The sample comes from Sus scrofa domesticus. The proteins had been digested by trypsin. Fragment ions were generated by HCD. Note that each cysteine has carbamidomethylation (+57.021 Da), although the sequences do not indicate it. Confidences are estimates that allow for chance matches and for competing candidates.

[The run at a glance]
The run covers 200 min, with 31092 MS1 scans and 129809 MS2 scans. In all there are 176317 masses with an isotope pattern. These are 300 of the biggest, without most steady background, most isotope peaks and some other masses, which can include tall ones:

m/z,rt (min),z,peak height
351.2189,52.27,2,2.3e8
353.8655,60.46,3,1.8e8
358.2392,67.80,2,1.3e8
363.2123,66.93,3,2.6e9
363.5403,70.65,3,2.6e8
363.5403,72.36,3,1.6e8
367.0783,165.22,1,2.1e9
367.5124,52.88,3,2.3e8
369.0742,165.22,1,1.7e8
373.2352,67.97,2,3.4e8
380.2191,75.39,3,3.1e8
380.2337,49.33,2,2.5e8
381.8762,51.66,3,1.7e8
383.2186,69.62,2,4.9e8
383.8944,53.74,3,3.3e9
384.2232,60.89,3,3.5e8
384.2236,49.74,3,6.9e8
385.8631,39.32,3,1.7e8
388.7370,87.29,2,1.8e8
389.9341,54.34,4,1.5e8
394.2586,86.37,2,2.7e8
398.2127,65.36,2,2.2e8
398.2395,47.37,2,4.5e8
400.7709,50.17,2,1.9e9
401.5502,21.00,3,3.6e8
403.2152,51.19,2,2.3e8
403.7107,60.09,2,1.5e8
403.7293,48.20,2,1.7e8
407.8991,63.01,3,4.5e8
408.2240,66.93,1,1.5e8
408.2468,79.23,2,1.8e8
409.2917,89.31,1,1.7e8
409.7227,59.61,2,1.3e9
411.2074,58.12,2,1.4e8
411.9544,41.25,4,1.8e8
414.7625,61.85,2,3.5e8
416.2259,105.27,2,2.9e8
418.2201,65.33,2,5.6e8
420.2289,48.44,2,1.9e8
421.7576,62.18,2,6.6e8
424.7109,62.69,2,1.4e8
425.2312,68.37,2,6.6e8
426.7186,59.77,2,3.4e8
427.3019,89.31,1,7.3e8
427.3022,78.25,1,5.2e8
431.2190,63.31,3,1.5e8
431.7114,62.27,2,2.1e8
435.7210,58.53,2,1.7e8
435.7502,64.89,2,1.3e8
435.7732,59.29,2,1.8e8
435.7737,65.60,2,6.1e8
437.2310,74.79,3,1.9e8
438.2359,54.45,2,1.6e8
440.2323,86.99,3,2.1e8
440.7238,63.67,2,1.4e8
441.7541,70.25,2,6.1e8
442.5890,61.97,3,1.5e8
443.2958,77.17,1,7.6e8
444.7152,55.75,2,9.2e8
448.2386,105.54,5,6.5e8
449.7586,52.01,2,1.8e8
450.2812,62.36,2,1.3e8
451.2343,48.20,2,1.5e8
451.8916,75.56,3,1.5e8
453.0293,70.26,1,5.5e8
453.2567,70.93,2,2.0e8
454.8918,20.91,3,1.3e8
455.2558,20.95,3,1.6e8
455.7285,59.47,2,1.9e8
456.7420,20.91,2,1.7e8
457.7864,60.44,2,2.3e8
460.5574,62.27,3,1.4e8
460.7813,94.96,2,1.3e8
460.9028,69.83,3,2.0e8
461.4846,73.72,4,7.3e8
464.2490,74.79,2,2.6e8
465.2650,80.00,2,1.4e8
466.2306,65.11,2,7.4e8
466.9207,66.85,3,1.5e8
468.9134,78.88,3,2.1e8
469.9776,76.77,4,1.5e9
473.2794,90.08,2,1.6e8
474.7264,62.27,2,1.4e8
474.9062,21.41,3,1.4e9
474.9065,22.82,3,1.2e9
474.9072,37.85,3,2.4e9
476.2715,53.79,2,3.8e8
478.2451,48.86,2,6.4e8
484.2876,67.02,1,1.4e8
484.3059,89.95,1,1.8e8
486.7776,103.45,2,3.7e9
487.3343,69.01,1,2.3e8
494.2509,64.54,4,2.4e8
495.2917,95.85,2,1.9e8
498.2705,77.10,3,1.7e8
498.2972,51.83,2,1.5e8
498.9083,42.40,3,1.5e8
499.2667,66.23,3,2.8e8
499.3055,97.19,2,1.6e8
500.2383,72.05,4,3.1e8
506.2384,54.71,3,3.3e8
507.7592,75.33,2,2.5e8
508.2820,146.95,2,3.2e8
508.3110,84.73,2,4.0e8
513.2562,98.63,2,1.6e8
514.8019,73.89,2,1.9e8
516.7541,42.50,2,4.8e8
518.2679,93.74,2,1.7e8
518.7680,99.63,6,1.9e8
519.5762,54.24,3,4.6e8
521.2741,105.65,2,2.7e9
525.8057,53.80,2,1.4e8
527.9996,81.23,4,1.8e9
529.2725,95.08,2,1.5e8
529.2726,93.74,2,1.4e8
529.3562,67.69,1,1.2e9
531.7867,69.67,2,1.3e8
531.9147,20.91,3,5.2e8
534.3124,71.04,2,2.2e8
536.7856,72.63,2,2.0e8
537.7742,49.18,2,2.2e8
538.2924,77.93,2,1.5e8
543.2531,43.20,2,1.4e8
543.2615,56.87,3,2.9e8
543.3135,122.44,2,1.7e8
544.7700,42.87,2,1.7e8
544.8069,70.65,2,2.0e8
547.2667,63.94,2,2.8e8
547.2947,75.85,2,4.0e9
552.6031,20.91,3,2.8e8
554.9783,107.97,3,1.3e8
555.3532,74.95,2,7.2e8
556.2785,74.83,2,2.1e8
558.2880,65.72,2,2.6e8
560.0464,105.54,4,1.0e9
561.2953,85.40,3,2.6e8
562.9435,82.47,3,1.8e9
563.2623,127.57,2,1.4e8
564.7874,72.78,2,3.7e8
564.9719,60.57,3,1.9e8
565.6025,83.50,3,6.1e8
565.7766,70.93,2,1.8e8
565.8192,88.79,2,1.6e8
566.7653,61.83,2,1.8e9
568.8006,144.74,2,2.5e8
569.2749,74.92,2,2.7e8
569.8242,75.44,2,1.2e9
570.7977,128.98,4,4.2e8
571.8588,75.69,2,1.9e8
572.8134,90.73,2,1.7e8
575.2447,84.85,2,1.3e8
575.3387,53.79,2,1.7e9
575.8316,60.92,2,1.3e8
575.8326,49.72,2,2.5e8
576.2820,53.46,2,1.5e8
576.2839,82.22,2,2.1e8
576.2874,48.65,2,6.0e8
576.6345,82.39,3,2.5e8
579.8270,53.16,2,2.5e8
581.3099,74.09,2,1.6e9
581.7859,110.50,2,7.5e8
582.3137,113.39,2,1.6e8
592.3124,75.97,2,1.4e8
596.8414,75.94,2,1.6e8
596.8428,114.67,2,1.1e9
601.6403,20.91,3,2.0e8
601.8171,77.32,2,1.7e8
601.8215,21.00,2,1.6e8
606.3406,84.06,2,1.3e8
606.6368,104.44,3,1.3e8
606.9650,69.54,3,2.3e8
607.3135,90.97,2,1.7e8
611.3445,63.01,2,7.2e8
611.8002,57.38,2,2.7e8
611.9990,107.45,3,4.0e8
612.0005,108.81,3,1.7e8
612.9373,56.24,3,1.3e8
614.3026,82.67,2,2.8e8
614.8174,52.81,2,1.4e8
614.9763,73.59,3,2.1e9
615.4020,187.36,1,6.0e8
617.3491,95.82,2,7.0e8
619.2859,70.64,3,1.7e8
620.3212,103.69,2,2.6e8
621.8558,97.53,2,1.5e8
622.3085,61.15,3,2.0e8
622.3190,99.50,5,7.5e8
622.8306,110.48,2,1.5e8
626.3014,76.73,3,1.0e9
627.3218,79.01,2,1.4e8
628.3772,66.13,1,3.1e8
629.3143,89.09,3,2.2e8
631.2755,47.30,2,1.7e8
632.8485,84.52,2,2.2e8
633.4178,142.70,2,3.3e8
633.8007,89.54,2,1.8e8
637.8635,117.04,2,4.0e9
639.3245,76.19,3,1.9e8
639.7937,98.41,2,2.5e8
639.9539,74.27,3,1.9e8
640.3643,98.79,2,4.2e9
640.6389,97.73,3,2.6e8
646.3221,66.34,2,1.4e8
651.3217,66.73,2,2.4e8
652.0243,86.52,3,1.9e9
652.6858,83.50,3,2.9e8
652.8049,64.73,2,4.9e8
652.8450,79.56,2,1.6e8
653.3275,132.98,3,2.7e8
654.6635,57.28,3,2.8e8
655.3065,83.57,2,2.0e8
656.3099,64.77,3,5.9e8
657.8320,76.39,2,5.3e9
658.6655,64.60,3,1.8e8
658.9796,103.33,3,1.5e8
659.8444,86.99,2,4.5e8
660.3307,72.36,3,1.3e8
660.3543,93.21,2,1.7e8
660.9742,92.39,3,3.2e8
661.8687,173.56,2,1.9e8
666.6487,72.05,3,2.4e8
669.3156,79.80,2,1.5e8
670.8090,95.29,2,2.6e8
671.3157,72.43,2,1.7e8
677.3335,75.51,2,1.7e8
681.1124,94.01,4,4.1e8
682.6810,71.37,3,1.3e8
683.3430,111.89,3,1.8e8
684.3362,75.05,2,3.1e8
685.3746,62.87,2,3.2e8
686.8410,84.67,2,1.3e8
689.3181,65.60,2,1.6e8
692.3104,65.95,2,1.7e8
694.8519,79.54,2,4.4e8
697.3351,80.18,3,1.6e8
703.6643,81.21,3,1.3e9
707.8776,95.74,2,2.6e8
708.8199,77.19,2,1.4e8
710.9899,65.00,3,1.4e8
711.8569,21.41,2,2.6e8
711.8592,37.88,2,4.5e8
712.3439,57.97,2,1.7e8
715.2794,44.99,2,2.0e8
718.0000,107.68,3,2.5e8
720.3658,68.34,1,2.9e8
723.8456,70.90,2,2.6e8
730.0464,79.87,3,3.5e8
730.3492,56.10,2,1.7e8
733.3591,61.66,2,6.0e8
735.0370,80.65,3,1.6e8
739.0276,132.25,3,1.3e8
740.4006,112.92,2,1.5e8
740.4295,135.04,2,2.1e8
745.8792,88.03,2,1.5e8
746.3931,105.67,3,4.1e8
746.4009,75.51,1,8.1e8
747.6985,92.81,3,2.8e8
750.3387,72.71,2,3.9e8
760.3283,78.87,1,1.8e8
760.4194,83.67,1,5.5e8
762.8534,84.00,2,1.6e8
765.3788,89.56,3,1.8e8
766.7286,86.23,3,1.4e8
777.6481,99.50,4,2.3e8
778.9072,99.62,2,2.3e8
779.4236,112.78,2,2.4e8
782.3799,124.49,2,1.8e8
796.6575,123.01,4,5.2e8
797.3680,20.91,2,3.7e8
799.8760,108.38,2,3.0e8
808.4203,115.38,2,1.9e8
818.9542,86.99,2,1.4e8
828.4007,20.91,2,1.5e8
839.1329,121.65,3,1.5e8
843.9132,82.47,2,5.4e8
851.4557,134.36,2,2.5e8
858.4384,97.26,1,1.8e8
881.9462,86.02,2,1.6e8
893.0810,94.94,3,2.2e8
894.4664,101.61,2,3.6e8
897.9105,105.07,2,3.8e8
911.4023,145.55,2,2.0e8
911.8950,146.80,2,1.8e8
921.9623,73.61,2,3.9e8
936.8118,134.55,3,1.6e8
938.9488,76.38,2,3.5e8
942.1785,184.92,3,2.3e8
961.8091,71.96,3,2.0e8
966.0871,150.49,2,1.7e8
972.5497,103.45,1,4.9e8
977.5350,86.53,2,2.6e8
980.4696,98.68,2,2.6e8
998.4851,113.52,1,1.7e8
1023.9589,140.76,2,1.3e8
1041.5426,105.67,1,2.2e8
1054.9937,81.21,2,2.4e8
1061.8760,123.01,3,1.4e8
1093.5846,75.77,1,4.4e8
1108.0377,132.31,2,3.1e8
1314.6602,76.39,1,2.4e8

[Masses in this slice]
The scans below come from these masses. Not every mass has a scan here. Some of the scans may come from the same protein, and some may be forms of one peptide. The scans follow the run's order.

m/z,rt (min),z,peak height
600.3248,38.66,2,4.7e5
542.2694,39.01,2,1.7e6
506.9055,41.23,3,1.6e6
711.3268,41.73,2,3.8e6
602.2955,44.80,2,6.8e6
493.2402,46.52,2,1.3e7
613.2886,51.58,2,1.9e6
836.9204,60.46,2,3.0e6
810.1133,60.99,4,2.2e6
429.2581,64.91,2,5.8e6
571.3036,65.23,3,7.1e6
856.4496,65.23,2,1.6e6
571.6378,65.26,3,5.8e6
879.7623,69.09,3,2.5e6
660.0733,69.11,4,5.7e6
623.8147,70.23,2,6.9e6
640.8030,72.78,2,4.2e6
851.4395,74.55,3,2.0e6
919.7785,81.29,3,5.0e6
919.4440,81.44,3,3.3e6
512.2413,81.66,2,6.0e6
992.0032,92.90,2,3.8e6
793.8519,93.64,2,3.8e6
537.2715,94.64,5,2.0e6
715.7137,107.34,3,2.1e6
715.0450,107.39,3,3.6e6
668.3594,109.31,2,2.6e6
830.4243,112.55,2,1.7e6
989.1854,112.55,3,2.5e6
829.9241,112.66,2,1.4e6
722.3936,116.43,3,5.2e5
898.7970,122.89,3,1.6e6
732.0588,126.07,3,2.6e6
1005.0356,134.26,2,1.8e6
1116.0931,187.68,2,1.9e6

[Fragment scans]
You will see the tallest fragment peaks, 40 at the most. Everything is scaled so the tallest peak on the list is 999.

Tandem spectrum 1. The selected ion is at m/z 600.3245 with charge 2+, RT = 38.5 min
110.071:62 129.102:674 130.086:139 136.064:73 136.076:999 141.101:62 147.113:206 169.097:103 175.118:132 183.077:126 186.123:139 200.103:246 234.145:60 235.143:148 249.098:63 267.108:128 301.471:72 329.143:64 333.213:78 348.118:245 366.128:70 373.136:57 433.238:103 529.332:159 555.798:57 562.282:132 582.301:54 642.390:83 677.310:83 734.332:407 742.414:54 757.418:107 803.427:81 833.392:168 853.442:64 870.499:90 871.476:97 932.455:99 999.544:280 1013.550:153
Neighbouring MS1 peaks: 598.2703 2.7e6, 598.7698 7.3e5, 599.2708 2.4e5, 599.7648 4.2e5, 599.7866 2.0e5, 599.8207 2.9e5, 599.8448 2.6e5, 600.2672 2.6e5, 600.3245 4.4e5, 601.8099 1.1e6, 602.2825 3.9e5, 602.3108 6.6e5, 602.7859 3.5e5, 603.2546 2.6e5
Assignments: 129.102 y1-H2O, 999.544 y8, 200.103 b2, 147.113 y1, 130.086 y1-NH3, 183.077 b2-NH3, 757.418 y6, 870.499 y7, 642.390 y5, 329.143 b3, 555.798 y9-NH3^2
Candidates, best first:
1) AQEIDRPLEK with an M+1 precursor - 99%
Protein: Nestin (NES, I3LNY6)

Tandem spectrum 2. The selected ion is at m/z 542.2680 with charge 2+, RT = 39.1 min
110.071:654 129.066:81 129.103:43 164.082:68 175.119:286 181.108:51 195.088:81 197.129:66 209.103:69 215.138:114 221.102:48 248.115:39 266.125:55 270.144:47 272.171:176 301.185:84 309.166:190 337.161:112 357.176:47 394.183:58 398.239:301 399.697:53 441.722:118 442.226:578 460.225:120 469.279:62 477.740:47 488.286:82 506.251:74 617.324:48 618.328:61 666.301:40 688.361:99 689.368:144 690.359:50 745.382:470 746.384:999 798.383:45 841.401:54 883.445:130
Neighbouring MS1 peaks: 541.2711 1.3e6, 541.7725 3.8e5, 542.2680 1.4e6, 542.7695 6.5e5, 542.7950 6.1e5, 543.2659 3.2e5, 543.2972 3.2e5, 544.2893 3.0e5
Assignments: 398.239 y4, 215.138 a2, 301.185 y3, 469.279 y5, 841.401 y8, 477.740 y9^2, 129.103 y1-H2O
Candidates, best first:
1) ELDQEAPPGK - 90%
Protein: Nestin (NES, I3LNY6)

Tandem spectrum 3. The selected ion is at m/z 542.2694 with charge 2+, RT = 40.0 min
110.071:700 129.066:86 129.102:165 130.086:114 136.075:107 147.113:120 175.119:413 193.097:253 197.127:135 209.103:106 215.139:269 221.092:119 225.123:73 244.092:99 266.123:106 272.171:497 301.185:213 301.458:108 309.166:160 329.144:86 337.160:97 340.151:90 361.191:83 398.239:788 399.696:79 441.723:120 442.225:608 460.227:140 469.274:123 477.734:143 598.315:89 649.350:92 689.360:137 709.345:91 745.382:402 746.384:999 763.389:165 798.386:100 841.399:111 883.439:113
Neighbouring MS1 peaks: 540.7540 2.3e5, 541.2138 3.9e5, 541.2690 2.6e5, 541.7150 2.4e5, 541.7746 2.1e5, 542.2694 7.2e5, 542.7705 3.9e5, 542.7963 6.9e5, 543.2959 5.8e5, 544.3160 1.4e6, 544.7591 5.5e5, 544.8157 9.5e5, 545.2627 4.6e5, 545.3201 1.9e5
The same precursor as scan 2. The peaks in common include that scan's y3, y4, y5 and y8.
Assignments: 398.239 y4, 215.139 a2, 301.185 y3, 129.102 y1-H2O, 469.274 y5, 147.113 y1, 130.086 y1-NH3, 841.399 y8, 709.345 y7-NH3, 340.151 b3-H2O, 598.315 y6, 329.144 int(QEA), 225.123 b2-H2O
Candidates, best first:
1) ELDQEAPPGK - 99%
Protein: Nestin (NES, I3LNY6)

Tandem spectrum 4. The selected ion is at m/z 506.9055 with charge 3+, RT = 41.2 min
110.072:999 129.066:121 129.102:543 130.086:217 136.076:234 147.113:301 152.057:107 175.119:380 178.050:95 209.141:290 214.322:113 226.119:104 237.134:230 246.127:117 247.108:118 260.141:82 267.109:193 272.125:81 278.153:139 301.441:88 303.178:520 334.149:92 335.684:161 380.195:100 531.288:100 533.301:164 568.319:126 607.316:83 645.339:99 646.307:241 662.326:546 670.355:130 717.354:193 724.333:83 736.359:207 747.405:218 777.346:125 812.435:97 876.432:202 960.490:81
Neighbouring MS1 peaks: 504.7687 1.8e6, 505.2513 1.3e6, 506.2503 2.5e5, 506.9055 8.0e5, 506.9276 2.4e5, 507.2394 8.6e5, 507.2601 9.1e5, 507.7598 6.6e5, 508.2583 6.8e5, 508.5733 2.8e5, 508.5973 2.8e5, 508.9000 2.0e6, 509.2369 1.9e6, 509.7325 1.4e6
Assignments: 303.178 y2, 175.119 y1, 717.354 y6, 129.066 b2, 531.288 y4, 724.333 y13^2, 272.125 int(GVD)
Candidates, best first:
1) AGVDSEDKADLDQR - 99%
Protein: Nestin (NES, I3LNY6)

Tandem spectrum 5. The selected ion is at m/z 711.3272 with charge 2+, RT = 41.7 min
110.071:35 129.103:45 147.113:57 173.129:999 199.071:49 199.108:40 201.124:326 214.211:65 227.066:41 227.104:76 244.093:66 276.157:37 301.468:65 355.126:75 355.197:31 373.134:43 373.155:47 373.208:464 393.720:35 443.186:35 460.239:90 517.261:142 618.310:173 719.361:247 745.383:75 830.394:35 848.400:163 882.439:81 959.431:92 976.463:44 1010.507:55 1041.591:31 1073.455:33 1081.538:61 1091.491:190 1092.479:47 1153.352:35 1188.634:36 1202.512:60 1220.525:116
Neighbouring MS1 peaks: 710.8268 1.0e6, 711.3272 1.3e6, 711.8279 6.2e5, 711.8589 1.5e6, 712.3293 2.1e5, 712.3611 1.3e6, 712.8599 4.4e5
Assignments: 173.129 a2, 373.208 y3, 201.124 b2, 719.361 y7, 1091.491 y10, 618.310 y6, 848.400 y8, 517.261 y5, 1220.525 y11, 959.431 y9-NH3, 460.239 y4, 227.104 int(PE), 355.126 int(EDQ-H2O), 244.093 int(DQ), 1202.512 y11-H2O, 147.113 y1, 129.103 y1-H2O, 976.463 y9, 373.134 int(EDQ), 199.108 int(PE-CO), 276.157 y2, 830.394 y8-H2O, 355.197 y3-H2O
Candidates, best first:
1) SLEDQETTGSPEK with an M+1 precursor - 99%
Protein: Nestin (NES, I3LNY6)

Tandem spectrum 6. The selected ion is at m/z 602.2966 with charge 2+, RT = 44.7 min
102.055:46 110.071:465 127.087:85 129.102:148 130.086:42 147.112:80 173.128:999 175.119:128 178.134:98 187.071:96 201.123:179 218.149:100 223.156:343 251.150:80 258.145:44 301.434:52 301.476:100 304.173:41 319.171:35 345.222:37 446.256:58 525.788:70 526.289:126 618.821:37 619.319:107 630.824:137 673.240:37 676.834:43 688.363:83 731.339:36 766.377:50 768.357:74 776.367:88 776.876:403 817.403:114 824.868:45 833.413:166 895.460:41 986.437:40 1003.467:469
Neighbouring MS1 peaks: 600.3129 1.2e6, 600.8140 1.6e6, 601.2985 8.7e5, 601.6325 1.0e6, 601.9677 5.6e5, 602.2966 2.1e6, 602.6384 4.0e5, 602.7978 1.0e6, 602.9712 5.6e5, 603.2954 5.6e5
Assignments: 173.128 a2, 1003.467 y9, 201.123 b2, 129.102 y1-H2O, 817.403 y7, 218.149 y2, 187.071 int(GE), 688.363 y6, 147.112 y1, 446.256 y4, 102.055 imm E, 258.145 b3, 130.086 y1-NH3, 986.437 b9
Candidates, best first:
1) SIGEENQDIAK - 99%
Protein: Nestin (NES, I3LNY6)

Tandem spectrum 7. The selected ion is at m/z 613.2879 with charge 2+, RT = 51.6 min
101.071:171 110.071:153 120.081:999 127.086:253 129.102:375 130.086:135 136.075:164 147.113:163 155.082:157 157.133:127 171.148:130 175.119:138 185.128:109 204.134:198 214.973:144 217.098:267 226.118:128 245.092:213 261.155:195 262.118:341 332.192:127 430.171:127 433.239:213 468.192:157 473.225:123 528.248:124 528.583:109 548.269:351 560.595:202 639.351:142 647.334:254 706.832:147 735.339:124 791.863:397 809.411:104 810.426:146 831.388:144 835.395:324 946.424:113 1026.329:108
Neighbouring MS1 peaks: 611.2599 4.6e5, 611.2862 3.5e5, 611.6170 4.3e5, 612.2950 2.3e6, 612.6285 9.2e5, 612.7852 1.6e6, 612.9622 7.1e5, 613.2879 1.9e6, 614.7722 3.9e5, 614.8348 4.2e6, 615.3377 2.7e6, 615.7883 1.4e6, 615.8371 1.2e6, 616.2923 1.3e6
Assignments: 120.081 imm F, 129.102 y1-H2O, 548.269 y5, 262.118 b2, 835.395 y8, 647.334 y6, 433.239 y4, 245.092 b2-NH3, 261.155 y2, 101.071 imm Q, 147.113 y1, 130.086 y1-NH3, 332.192 y3, 430.171 b4-NH3, 473.225 y9-H2O^2
Candidates, best first:
1) FNQGMVDTANK with an M+1 precursor - 99%
Protein: EGF-like domain-containing protein (A0A8D0MZU0)

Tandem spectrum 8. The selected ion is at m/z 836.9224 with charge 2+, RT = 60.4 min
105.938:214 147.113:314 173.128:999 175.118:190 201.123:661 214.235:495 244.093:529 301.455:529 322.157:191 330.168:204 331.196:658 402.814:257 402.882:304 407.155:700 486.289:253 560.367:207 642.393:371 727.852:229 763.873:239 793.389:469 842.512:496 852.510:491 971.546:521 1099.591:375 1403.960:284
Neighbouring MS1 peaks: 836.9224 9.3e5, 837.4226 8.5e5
Assignments: 173.128 a2, 201.123 b2, 244.093 int(DQ), 971.546 y8, 842.512 y7, 1099.591 y9, 642.393 y5, 147.113 y1, 486.289 y4, 763.873 b13^2, 727.852 y12-H2O^2, 330.168 b3
Candidates, best first:
1) SLEEDQETVRPLEK - 50%
2) SIEEDQETVRPLEK - 50%
Protein: Nestin (NES, I3LNY6)

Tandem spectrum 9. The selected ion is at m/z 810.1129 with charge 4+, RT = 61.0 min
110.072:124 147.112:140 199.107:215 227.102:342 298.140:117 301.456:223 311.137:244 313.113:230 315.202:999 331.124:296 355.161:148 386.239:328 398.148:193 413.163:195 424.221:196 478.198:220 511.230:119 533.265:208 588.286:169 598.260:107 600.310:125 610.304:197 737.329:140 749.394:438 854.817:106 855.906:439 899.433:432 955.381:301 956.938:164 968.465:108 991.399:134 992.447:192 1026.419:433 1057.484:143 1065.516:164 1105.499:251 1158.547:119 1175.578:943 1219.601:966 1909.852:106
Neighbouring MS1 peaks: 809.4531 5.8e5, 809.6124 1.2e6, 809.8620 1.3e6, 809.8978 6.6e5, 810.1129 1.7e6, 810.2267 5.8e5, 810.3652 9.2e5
Assignments: 1219.601 y12, 855.906 y16^2, 1026.419 b10, 899.433 y17^2, 227.102 int(PE), 955.381 b9, 1105.499 y21^2, 478.198 b9^2, 199.107 int(PE-CO), 533.265 y10^2, 610.304 y12^2, 413.163 int(DAPE), 398.148 b3, 992.447 y19^2, 1065.516 y10, 956.938 y18^2, 355.161 int(PEQ), 737.329 y21^3, 600.310 y5, 110.072 imm H, 511.230 b4, 298.140 int(APE), 968.465 y9, 598.260 b5
Candidates, best first:
1) MEHLSGGQDAPEADSPEQHPGPPAAEAEQPR with an M+2 precursor - 90%
Protein: Pyridoxal-dependent decarboxylase domain-containing protein 1 (A0A8D1W975)

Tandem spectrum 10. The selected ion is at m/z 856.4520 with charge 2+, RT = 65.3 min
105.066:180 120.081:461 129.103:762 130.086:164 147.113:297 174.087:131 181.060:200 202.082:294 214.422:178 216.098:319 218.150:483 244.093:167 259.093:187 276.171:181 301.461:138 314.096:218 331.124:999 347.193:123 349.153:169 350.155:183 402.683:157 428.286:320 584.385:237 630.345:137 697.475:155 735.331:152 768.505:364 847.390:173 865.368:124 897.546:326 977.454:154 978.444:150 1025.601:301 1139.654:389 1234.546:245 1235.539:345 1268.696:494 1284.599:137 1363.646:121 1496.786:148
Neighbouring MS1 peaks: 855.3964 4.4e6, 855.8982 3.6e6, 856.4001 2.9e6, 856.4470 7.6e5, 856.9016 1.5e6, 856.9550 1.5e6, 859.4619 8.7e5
Assignments: 331.124 b3, 129.103 y1-H2O, 1268.696 y11, 218.150 y2, 1139.654 y10, 768.505 y7, 897.546 y8, 428.286 y4, 216.098 b2, 1025.601 y9, 147.113 y1, 584.385 y5, 314.096 b3-NH3, 244.093 int(QD), 130.086 y1-NH3, 697.475 y6, 1496.786 y13, 1284.599 b11, 1363.646 b12-H2O
Candidates, best first:
1) SQDIENQEALRPLAK - 99%
Protein: Nestin (NES, I3LNY6)

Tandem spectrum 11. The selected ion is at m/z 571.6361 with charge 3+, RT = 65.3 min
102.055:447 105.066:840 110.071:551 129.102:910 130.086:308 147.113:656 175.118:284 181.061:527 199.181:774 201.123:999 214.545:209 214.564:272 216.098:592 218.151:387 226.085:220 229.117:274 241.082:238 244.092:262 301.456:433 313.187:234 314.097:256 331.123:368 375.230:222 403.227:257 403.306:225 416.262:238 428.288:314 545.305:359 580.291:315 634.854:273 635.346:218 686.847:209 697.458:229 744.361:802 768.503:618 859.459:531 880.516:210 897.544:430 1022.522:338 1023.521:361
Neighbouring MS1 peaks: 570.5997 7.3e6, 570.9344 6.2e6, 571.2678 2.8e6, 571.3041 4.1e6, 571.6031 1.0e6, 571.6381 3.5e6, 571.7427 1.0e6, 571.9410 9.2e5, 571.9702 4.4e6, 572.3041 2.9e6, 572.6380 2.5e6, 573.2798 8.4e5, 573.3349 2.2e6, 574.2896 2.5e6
Assignments: 201.123 y2-NH3, 129.102 y1-H2O, 147.113 y1, 768.503 y7, 216.098 b2, 102.055 imm E, 897.544 y8, 218.151 y2, 331.123 b3, 428.288 y4, 130.086 y1-NH3, 634.854 y11^2, 314.097 b3-NH3, 697.458 y6, 880.516 y8-NH3
Candidates, best first:
1) SQDIENQEALRPLAK with an M+1 precursor - 95%
Protein: Nestin (NES, I3LNY6)

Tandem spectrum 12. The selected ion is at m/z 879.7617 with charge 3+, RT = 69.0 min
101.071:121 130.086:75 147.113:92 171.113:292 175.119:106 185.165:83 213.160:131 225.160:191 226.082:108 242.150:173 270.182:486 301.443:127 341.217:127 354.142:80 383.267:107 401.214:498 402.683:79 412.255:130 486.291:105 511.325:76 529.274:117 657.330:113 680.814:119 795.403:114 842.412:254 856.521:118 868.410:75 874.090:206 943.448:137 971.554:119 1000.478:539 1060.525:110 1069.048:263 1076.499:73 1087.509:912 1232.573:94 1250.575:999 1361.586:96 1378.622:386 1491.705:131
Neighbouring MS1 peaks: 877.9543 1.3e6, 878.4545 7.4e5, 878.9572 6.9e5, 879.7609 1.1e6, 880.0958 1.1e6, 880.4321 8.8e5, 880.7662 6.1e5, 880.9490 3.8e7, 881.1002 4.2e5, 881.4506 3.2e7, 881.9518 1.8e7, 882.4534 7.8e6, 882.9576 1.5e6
Assignments: 1069.048 y18^2, 842.412 y14^2, 874.090 parent-NH3^3, 101.071 imm Q, 971.554 y8, 856.521 y7, 1060.525 y18-NH3^2, 226.082 b2-H2O, 486.291 y4, 147.113 y1, 354.142 b3-H2O, 130.086 y1-NH3, 1076.499 b18^2
Candidates, best first:
1) ENQEPLRSPEDENQDTLRPLEK - 90%
Protein: Nestin (NES, I3LNY6)

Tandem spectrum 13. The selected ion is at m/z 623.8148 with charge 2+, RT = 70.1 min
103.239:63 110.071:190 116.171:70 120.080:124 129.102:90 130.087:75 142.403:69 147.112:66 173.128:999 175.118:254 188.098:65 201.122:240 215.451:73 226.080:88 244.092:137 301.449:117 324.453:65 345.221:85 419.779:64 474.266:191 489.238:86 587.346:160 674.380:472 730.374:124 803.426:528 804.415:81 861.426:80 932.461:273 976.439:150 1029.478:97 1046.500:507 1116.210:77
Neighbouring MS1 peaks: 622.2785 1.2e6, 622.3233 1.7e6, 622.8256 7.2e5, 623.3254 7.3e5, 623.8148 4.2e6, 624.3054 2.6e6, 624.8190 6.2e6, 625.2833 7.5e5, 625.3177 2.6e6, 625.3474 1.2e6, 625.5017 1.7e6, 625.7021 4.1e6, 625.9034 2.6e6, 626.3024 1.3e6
Assignments: 173.128 a2, 803.426 y7, 1046.500 y9, 674.380 y6, 932.461 y8, 175.118 y1, 201.122 b2, 474.266 y4, 587.346 y5, 244.092 int(NE), 1029.478 y9-NH3, 226.080 int(NE-H2O), 345.221 y3
Candidates, best first:
1) SLNEESIEAVR - 99%
Protein: Nestin (NES, I3LNY6)

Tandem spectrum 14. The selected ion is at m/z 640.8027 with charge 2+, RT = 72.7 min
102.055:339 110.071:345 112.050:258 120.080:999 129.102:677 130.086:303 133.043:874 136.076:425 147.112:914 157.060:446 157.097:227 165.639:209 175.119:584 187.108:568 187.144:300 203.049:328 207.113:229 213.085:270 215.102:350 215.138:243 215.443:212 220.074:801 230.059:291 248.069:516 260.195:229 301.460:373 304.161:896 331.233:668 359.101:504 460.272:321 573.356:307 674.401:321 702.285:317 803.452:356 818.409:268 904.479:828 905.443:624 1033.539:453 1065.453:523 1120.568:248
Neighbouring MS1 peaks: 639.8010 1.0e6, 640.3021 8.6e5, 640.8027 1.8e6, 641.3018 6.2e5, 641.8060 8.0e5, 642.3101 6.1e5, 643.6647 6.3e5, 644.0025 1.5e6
Assignments: 147.112 y1, 133.043 a1, 904.479 y8, 220.074 a2, 129.102 y1-H2O, 331.233 y3, 248.069 b2, 359.101 b3-H2O, 1033.539 y9, 803.452 y7, 102.055 imm E, 674.401 y6, 460.272 y4, 573.356 y5, 130.086 y1-NH3, 230.059 b2-H2O, 1120.568 y10, 260.195 y2
Candidates, best first:
1) CSETETLEALK - 99%
Protein: Nestin (NES, I3LNY6)

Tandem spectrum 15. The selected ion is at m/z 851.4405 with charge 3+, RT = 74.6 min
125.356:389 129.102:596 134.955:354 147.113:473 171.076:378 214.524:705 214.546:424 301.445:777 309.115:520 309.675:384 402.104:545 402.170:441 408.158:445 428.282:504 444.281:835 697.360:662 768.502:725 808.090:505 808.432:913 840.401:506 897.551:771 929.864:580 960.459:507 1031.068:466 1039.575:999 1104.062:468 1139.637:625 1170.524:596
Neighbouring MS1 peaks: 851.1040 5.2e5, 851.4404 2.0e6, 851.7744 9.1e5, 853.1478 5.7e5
Assignments: 1039.575 y18^2, 897.551 y8, 768.502 y7, 697.360 int(PLRSQD), 1139.637 y10, 129.102 y1-H2O, 1170.524 b10, 840.401 b7, 808.090 y21^3, 428.282 y4, 147.113 y1, 1104.062 y19^2, 1031.068 y18-NH3^2
Candidates, best first:
1) ESQEPLRSQDIENQEALRPLAK with an M+1 precursor - 90%
Protein: Nestin (NES, I3LNY6)

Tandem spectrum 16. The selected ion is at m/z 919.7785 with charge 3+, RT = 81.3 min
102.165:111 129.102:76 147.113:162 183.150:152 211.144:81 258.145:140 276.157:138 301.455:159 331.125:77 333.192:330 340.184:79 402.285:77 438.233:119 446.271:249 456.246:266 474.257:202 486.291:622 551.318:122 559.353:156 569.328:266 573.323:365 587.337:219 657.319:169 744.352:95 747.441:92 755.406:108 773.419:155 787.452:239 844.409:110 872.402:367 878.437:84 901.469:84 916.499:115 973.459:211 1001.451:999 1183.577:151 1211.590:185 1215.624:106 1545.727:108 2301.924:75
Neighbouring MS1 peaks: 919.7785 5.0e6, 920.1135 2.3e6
Assignments: 1001.451 b8, 486.291 y4, 872.402 b7, 573.323 y5, 787.452 y7, 973.459 a8, 1211.590 b10, 657.319 b5, 147.113 y1, 183.150 int(PL-CO), 258.145 y2-H2O, 276.157 y2, 916.499 y8, 844.409 a7, 1545.727 y15, 1215.624 y11, 744.352 b6, 878.437 y17^2, 211.144 int(PL), 340.184 int(EPL), 331.125 int(GSGE), 129.102 y1-H2O
Candidates, best first:
1) RLEEESQEPLGSGEGNQETLSPLEK with an M+1 precursor - 99%
Protein: Nestin (NES, I3LNY6)

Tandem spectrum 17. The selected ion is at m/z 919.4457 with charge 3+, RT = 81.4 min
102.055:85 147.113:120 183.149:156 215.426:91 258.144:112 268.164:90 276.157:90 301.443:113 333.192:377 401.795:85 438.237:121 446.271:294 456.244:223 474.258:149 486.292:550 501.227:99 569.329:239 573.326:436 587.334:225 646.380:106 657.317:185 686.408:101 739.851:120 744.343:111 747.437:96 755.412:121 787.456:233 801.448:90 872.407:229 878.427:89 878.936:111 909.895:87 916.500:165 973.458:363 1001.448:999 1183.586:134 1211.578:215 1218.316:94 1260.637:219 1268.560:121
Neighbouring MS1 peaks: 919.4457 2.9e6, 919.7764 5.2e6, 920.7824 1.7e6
Assignments: 1001.448 b8, 486.292 y4, 573.326 y5, 973.458 a8, 787.456 y7, 872.407 b7, 1211.578 b10, 657.317 b5, 916.500 y8, 1183.586 a10, 147.113 y1, 258.144 y2-H2O, 744.343 b6, 878.936 y17^2+i, 686.408 y6, 501.227 b8^2, 276.157 y2, 268.164 int(PLG), 878.427 y17^2, 102.055 imm E
Candidates, best first:
1) RLEEESQEPLGSGEGNQETLSPLEK - 99%
Protein: Nestin (NES, I3LNY6)

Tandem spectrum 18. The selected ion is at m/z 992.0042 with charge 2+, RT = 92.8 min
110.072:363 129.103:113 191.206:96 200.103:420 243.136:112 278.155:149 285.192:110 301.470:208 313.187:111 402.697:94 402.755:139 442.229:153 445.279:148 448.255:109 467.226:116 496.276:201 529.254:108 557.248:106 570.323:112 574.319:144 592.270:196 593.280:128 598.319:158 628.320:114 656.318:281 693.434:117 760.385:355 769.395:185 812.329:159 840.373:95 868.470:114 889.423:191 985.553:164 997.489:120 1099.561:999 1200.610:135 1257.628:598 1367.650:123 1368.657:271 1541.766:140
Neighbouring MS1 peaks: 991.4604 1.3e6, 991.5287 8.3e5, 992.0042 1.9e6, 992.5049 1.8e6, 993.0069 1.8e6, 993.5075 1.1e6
Assignments: 1099.561 y11, 1257.628 y13, 200.103 b3, 760.385 y8, 1368.657 y14-NH3, 889.423 y9, 598.319 b7, 442.229 b5, 445.279 y5, 574.319 y6, 1200.610 y12, 129.103 y1-H2O, 243.136 int(LE), 570.323 a7, 313.187 b4, 285.192 a4
Candidates, best first:
1) AGALEGVQGTPLEGEEGGALK - 99%
Protein: Nestin (NES, I3LNY6)

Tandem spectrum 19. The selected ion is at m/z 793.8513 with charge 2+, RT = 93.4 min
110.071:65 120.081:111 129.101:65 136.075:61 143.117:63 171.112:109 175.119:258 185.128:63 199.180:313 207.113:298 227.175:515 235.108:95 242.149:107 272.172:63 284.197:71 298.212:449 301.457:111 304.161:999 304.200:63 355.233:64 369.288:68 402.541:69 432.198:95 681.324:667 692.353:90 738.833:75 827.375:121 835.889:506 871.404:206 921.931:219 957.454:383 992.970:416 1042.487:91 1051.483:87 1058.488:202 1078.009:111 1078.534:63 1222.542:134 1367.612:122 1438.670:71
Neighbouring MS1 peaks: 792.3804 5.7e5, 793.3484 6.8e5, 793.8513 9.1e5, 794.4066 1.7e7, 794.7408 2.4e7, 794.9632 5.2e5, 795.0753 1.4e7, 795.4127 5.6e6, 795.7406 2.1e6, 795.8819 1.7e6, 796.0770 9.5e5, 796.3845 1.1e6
Assignments: 207.113 a2, 175.119 y1, 1222.542 y10, 120.081 imm F, 235.108 b2, 432.198 y3, 692.353 y5, 1051.483 y8, 272.172 y2
Candidates, best first:
1) SFEGNEETFLCPR with an M+1 precursor - 90%
Protein: Nestin (NES, I3LNY6)

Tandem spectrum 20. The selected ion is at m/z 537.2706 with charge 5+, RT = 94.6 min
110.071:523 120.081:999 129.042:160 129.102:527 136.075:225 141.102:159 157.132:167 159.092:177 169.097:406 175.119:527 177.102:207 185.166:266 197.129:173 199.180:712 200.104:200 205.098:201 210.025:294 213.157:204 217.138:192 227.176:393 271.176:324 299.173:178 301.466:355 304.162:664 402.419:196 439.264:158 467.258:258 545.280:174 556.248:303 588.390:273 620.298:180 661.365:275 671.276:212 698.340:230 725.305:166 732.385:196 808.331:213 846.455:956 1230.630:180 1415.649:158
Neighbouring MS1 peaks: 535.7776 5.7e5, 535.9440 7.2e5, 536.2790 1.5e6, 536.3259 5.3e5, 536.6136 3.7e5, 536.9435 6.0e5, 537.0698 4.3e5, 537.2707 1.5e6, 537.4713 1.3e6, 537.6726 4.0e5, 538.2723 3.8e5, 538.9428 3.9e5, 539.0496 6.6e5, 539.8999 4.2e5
Assignments: 120.081 imm F, 304.162 y2, 175.119 y1, 110.071 imm H, 271.176 a4, 556.248 y4, 467.258 b6, 808.331 y6, 671.276 y5, 200.104 b3, 1230.630 y10, 299.173 b4, 439.264 a6
Candidates, best first:
1) AAGVPALGFSPMNHTPVLLHDHDER with an M+1 precursor - 85%
Protein: Aminoacylase-1 (ACY1, P37111)

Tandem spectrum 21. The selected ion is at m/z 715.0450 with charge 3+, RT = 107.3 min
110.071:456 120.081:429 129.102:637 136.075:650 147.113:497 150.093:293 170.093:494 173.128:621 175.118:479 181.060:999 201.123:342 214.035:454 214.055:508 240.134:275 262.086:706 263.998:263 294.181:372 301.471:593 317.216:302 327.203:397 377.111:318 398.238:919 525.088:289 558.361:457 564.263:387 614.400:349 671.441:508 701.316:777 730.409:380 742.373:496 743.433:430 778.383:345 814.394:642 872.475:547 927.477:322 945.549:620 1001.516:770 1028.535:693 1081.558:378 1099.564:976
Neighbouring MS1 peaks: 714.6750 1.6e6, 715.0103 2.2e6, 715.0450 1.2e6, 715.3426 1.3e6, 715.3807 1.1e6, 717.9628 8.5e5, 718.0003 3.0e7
Assignments: 1001.516 y8, 872.475 y7, 742.373 b6, 175.118 y1, 743.433 y6, 614.400 y5, 240.134 b2-H2O
Candidates, best first:
1) KENQELVTSLEEENLLVR - 90%
Protein: Nestin (NES, I3LNY6)

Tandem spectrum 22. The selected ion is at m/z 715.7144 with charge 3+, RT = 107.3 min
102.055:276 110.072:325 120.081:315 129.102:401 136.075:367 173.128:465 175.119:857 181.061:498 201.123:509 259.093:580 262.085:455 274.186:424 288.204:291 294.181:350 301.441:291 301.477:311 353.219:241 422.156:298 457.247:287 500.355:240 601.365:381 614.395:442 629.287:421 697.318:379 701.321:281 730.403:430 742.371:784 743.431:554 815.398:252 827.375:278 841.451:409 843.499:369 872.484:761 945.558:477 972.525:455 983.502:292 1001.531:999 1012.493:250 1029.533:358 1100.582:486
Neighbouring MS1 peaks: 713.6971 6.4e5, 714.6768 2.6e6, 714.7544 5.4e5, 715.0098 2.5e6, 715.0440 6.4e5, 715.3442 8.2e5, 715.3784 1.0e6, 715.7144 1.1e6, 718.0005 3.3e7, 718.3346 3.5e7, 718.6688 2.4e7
Assignments: 1001.531 y8, 175.119 y1, 742.371 b6, 872.484 y7, 259.093 int(EE), 743.431 y6, 201.123 int(VT), 173.128 int(VT-CO), 614.395 y5, 274.186 y2, 629.287 b5, 841.451 b7, 1029.533 b9, 983.502 y8-H2O, 102.055 imm E, 1012.493 b9-NH3, 500.355 y4
Candidates, best first:
1) KENQELVTSLEEENLLVR with an M+2 precursor - 99%
Protein: Nestin (NES, I3LNY6)

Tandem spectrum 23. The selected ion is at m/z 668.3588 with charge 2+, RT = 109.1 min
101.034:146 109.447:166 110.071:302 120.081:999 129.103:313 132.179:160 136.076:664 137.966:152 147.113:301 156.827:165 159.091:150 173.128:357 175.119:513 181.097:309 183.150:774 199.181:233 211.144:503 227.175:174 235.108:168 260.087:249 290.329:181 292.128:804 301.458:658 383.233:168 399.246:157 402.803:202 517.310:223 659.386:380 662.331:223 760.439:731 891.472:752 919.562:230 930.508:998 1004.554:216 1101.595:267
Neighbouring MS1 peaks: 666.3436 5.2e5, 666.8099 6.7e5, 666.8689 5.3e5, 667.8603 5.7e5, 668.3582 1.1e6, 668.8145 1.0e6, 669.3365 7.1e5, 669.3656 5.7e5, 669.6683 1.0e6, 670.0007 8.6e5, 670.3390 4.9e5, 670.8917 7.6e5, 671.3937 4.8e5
Assignments: 120.081 imm F, 891.472 y9, 760.439 y8, 175.119 y1, 659.386 y7, 1101.595 y11, 517.310 y5, 1004.554 y10, 235.108 b2
Candidates, best first:
1) FSPLMTAAALGTR - 99%
Protein: Pyridoxal-dependent decarboxylase domain-containing protein 1 (A0A8D1W975)

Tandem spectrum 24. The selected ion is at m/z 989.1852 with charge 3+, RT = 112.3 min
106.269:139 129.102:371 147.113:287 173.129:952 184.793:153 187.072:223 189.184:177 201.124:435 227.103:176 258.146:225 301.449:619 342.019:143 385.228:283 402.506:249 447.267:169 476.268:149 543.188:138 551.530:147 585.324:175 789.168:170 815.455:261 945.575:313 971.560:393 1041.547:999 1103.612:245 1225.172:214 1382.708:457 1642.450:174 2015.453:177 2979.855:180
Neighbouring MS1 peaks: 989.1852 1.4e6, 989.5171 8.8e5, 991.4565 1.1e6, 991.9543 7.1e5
Assignments: 1041.547 y9, 173.129 a2, 1382.708 y24^2, 201.124 b2, 129.102 y1-H2O, 147.113 y1, 815.455 y7, 1103.612 y19^2, 258.146 b3, 187.072 int(GE), 1225.172 y21^2, 227.103 int(PE), 585.324 y10^2, 476.268 y4
Candidates, best first:
1) SLGEEDQVTLRPLEEVKPEPLESLEK with an M+1 precursor - 90%
Protein: Nestin (NES, I3LNY6)

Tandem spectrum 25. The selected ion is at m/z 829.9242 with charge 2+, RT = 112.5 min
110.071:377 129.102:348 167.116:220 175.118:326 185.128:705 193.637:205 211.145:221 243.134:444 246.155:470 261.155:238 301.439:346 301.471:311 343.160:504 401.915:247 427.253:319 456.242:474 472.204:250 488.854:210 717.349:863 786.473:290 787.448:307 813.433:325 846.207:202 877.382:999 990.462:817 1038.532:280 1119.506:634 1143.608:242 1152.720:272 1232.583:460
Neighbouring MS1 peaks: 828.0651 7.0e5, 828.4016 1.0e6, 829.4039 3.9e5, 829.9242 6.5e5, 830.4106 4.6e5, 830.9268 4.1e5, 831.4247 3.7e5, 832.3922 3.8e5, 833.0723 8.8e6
Assignments: 877.382 y8, 717.349 y7, 990.462 y9, 185.128 b2, 1119.506 y10, 246.155 y2, 1232.583 y11, 243.134 int(LE), 175.118 y1, 427.253 b4, 472.204 int(PASTD), 167.116 b2-H2O
Candidates, best first:
1) LALELEICPASTDAR - 99%
Protein: Aminoacylase-1 (ACY1, P37111)

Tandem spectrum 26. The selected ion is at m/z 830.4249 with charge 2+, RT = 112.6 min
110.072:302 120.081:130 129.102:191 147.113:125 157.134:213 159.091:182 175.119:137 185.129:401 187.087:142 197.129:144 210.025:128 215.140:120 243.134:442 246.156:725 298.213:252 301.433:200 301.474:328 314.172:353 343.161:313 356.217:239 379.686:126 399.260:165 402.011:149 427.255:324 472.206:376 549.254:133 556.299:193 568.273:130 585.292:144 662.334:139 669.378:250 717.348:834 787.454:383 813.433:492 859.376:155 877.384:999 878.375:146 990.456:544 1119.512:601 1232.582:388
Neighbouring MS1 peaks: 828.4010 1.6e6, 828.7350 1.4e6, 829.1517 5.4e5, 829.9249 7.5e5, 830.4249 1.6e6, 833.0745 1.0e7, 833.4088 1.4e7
Assignments: 877.384 y8, 717.348 y7, 246.156 y2, 1119.512 y10, 990.456 y9, 243.134 int(LE), 185.129 b2, 1232.582 y11, 472.206 int(PASTD), 314.172 int(ALE), 427.255 b4, 298.213 b3, 669.378 b6, 356.217 int(LEL), 157.134 a2, 399.260 a4, 859.376 y8-H2O, 175.119 y1, 549.254 y5, 215.140 int(LE-CO)
Candidates, best first:
1) LALELEICPASTDAR with an M+1 precursor - 99%
Protein: Aminoacylase-1 (ACY1, P37111)

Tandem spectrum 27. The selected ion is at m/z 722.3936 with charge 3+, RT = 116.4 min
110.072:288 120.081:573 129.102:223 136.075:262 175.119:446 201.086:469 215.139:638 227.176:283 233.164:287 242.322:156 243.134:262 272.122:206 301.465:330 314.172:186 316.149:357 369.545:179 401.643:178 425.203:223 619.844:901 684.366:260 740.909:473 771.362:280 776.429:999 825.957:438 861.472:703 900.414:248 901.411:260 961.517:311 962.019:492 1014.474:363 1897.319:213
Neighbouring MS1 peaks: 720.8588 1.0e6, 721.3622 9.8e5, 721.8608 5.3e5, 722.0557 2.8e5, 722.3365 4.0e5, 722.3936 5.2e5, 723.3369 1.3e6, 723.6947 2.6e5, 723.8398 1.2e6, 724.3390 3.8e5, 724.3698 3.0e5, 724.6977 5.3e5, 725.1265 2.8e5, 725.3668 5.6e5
Assignments: 776.429 y14^2, 619.844 y11^2, 861.472 y16^2, 215.139 a2, 962.019 y18^2+i, 740.909 y13^2, 201.086 int(AE), 175.119 y1, 825.957 y15^2, 961.517 y18^2, 243.134 b2, 684.366 b7, 425.203 b4-H2O, 272.122 int(AEA), 314.172 b3
Candidates, best first:
1) ELAEAVALEPELAALPSERR with an M+1 precursor - 90%
Protein: Nestin (NES, I3LNY6)

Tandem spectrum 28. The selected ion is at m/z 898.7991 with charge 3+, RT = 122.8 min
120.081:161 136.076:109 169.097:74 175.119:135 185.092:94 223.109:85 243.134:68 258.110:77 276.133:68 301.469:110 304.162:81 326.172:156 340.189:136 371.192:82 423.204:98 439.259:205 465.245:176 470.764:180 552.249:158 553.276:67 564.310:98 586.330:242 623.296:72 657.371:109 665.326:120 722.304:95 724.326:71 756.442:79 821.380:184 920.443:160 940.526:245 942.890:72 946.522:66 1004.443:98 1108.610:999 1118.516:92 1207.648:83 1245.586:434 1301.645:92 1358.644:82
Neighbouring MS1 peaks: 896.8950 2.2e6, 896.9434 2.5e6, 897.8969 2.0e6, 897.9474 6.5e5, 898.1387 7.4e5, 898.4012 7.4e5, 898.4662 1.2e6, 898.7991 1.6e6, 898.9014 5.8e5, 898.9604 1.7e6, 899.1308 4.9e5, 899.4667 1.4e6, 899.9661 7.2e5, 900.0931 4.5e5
Assignments: 1108.610 y12, 940.526 y10, 586.330 y6, 470.764 y10^2, 465.245 int(PGPNV), 120.081 imm F, 552.249 b4, 340.189 int(ELP), 175.119 y1, 665.326 b5, 657.371 y7, 1004.443 b9-NH3, 423.204 b3, 185.092 int(PS), 1118.516 b10, 371.192 int(QEL), 756.442 y8, 258.110 int(QE), 169.097 int(PA), 243.134 int(EL), 276.133 int(FQ)
Candidates, best first:
1) FFQELPGSDPGPNVVPAPSVAPSAVGR with an M+2 precursor - 85%
Protein: Pyridoxal-dependent decarboxylase domain-containing protein 1 (A0A8D1W975)

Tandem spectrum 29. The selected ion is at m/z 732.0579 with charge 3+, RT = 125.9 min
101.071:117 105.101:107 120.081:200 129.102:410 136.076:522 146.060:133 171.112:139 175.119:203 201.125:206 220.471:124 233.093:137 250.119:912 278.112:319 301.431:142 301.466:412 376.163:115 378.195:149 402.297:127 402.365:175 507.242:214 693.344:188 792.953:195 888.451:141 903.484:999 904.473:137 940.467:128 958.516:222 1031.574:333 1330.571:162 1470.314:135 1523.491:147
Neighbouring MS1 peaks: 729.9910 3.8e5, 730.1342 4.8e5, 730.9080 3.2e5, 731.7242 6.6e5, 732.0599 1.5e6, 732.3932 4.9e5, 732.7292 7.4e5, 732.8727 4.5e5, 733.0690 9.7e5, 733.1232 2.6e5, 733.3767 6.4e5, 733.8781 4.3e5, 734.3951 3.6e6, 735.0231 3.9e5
Assignments: 903.484 y9, 250.119 a2, 136.076 imm Y, 129.102 y1-H2O, 1031.574 y10, 278.112 b2, 958.516 y18^2, 507.242 y5, 201.125 int(IS), 792.953 y15^2, 693.344 y7, 378.195 y4
Candidates, best first:
1) NYSMIVNNLLKPISVEGSSK with an M+1 precursor - 90%
Protein: Calcyclin-binding protein (CACYBP, A0A8D1YT08)

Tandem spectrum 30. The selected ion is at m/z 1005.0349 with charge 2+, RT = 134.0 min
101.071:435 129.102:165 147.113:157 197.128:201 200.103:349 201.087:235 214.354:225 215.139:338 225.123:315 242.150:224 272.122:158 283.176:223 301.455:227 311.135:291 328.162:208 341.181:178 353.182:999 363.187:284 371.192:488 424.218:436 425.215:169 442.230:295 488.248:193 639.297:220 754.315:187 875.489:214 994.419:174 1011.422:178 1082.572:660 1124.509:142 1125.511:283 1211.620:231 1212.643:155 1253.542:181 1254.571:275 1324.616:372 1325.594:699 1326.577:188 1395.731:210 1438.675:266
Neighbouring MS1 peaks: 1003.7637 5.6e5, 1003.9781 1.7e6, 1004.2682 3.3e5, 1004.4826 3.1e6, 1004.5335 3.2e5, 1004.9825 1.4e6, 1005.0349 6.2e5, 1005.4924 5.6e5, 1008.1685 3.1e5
Assignments: 1082.572 y10, 215.139 a2, 225.123 b2-H2O, 1211.620 y11, 1395.731 y13, 488.248 y4
Candidates, best first:
1) ELAEAVALEPELAALPSER with an M+1 precursor - 50%
Protein: Nestin (NES, I3LNY6), if the peptide is right

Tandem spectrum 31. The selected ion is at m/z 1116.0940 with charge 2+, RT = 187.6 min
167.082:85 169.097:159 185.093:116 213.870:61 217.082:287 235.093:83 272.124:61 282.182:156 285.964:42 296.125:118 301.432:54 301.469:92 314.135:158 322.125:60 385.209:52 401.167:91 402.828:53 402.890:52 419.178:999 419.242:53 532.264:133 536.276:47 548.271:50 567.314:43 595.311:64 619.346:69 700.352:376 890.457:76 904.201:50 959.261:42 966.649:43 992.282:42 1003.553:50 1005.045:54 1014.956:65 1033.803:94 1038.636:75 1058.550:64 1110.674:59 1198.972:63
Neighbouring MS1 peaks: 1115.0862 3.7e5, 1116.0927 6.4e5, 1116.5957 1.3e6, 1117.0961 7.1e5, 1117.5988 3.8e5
Assignments: 419.178 y4, 700.352 y7, 217.082 y2-H2O, 169.097 int(PA), 314.135 int(PSE), 282.182 int(PAL), 532.264 y5, 296.125 int(PSE-H2O), 185.093 int(PS), 401.167 y4-H2O, 167.082 int(PS-H2O), 235.093 y2, 890.457 b8, 595.311 int(PALPSE), 272.124 b3, 322.125 y3, 385.209 b4, 548.271 b5, 1003.553 b9
Candidates, best first:
1) GVDIYTQLLSALASVPALPSES - 90%
Protein: Aminoacylase-1 (ACY1, P37111)

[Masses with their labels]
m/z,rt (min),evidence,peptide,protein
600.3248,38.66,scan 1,AQEIDRPLEK with an M+1 precursor,NES
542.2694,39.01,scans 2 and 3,ELDQEAPPGK,NES
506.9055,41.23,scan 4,AGVDSEDKADLDQR,NES
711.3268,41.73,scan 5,SLEDQETTGSPEK with an M+1 precursor,NES
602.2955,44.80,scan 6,SIGEENQDIAK,NES
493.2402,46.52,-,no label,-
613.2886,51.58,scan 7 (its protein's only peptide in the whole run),FNQGMVDTANK with an M+1 precursor,EGF-like domain-containing protein (A0A8D0MZU0) (rests on one peptide)
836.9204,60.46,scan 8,SLEEDQETVRPLEK (I or L uncertain),NES
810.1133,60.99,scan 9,MEHLSGGQDAPEADSPEQHPGPPAAEAEQPR with an M+2 precursor,Pyridoxal-dependent decarboxylase domain-containing protein 1 (A0A8D1W975)
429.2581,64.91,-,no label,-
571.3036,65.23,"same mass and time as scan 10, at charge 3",SQDIENQEALRPLAK,NES
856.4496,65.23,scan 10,SQDIENQEALRPLAK,NES
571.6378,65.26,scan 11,SQDIENQEALRPLAK with an M+1 precursor,NES
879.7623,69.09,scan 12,ENQEPLRSPEDENQDTLRPLEK,NES
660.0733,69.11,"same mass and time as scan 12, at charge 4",ENQEPLRSPEDENQDTLRPLEK,NES
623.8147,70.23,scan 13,SLNEESIEAVR,NES
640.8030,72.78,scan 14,CSETETLEALK,NES
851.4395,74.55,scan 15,ESQEPLRSQDIENQEALRPLAK with an M+1 precursor,NES
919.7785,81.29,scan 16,RLEEESQEPLGSGEGNQETLSPLEK with an M+1 precursor,NES
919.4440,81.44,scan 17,RLEEESQEPLGSGEGNQETLSPLEK,NES
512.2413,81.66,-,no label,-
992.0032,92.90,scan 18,AGALEGVQGTPLEGEEGGALK,NES
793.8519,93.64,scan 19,SFEGNEETFLCPR with an M+1 precursor,NES
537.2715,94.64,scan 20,AAGVPALGFSPMNHTPVLLHDHDER with an M+1 precursor,ACY1
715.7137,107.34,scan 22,KENQELVTSLEEENLLVR with an M+2 precursor,NES
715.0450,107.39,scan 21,KENQELVTSLEEENLLVR,NES
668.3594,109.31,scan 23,FSPLMTAAALGTR,Pyridoxal-dependent decarboxylase domain-containing protein 1 (A0A8D1W975)
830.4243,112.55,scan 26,LALELEICPASTDAR with an M+1 precursor,ACY1
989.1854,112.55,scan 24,SLGEEDQVTLRPLEEVKPEPLESLEK with an M+1 precursor,NES
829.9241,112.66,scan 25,LALELEICPASTDAR,ACY1
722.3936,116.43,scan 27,ELAEAVALEPELAALPSERR with an M+1 precursor,NES
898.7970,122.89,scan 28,FFQELPGSDPGPNVVPAPSVAPSAVGR with an M+2 precursor,Pyridoxal-dependent decarboxylase domain-containing protein 1 (A0A8D1W975)
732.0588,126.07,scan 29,NYSMIVNNLLKPISVEGSSK with an M+1 precursor,CACYBP
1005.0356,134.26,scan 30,ELAEAVALEPELAALPSER with an M+1 precursor (uncertain),"NES, if the peptide is right"
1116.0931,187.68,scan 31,GVDIYTQLLSALASVPALPSES,ACY1

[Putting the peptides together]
- Scans 1, 2, 3, 4, 5, 6, 8, 10, 11, 12, 13, 14, 15, 16, 17, 18, 19, 21, 22, 24 and 27: 17 peptides of Nestin (NES, I3LNY6). These scans cover residues 770-800, 812-833, 841-854, 884-918, 926-961, 969-1026, 1100-1123, 1283-1302 and 1711-1731 of its 1764 residues. Scan 30 may belong here too.
- Scans 9, 23 and 28: 3 peptides of Pyridoxal-dependent decarboxylase domain-containing protein 1 (A0A8D1W975). These scans cover residues 472-498, 537-549 and 810-840 of its 864 residues.
- Scans 20, 25, 26 and 31: 3 peptides of Aminoacylase-1 (ACY1, P37111). These scans cover residues 335-349, 353-377 and 386-407 of its 407 residues.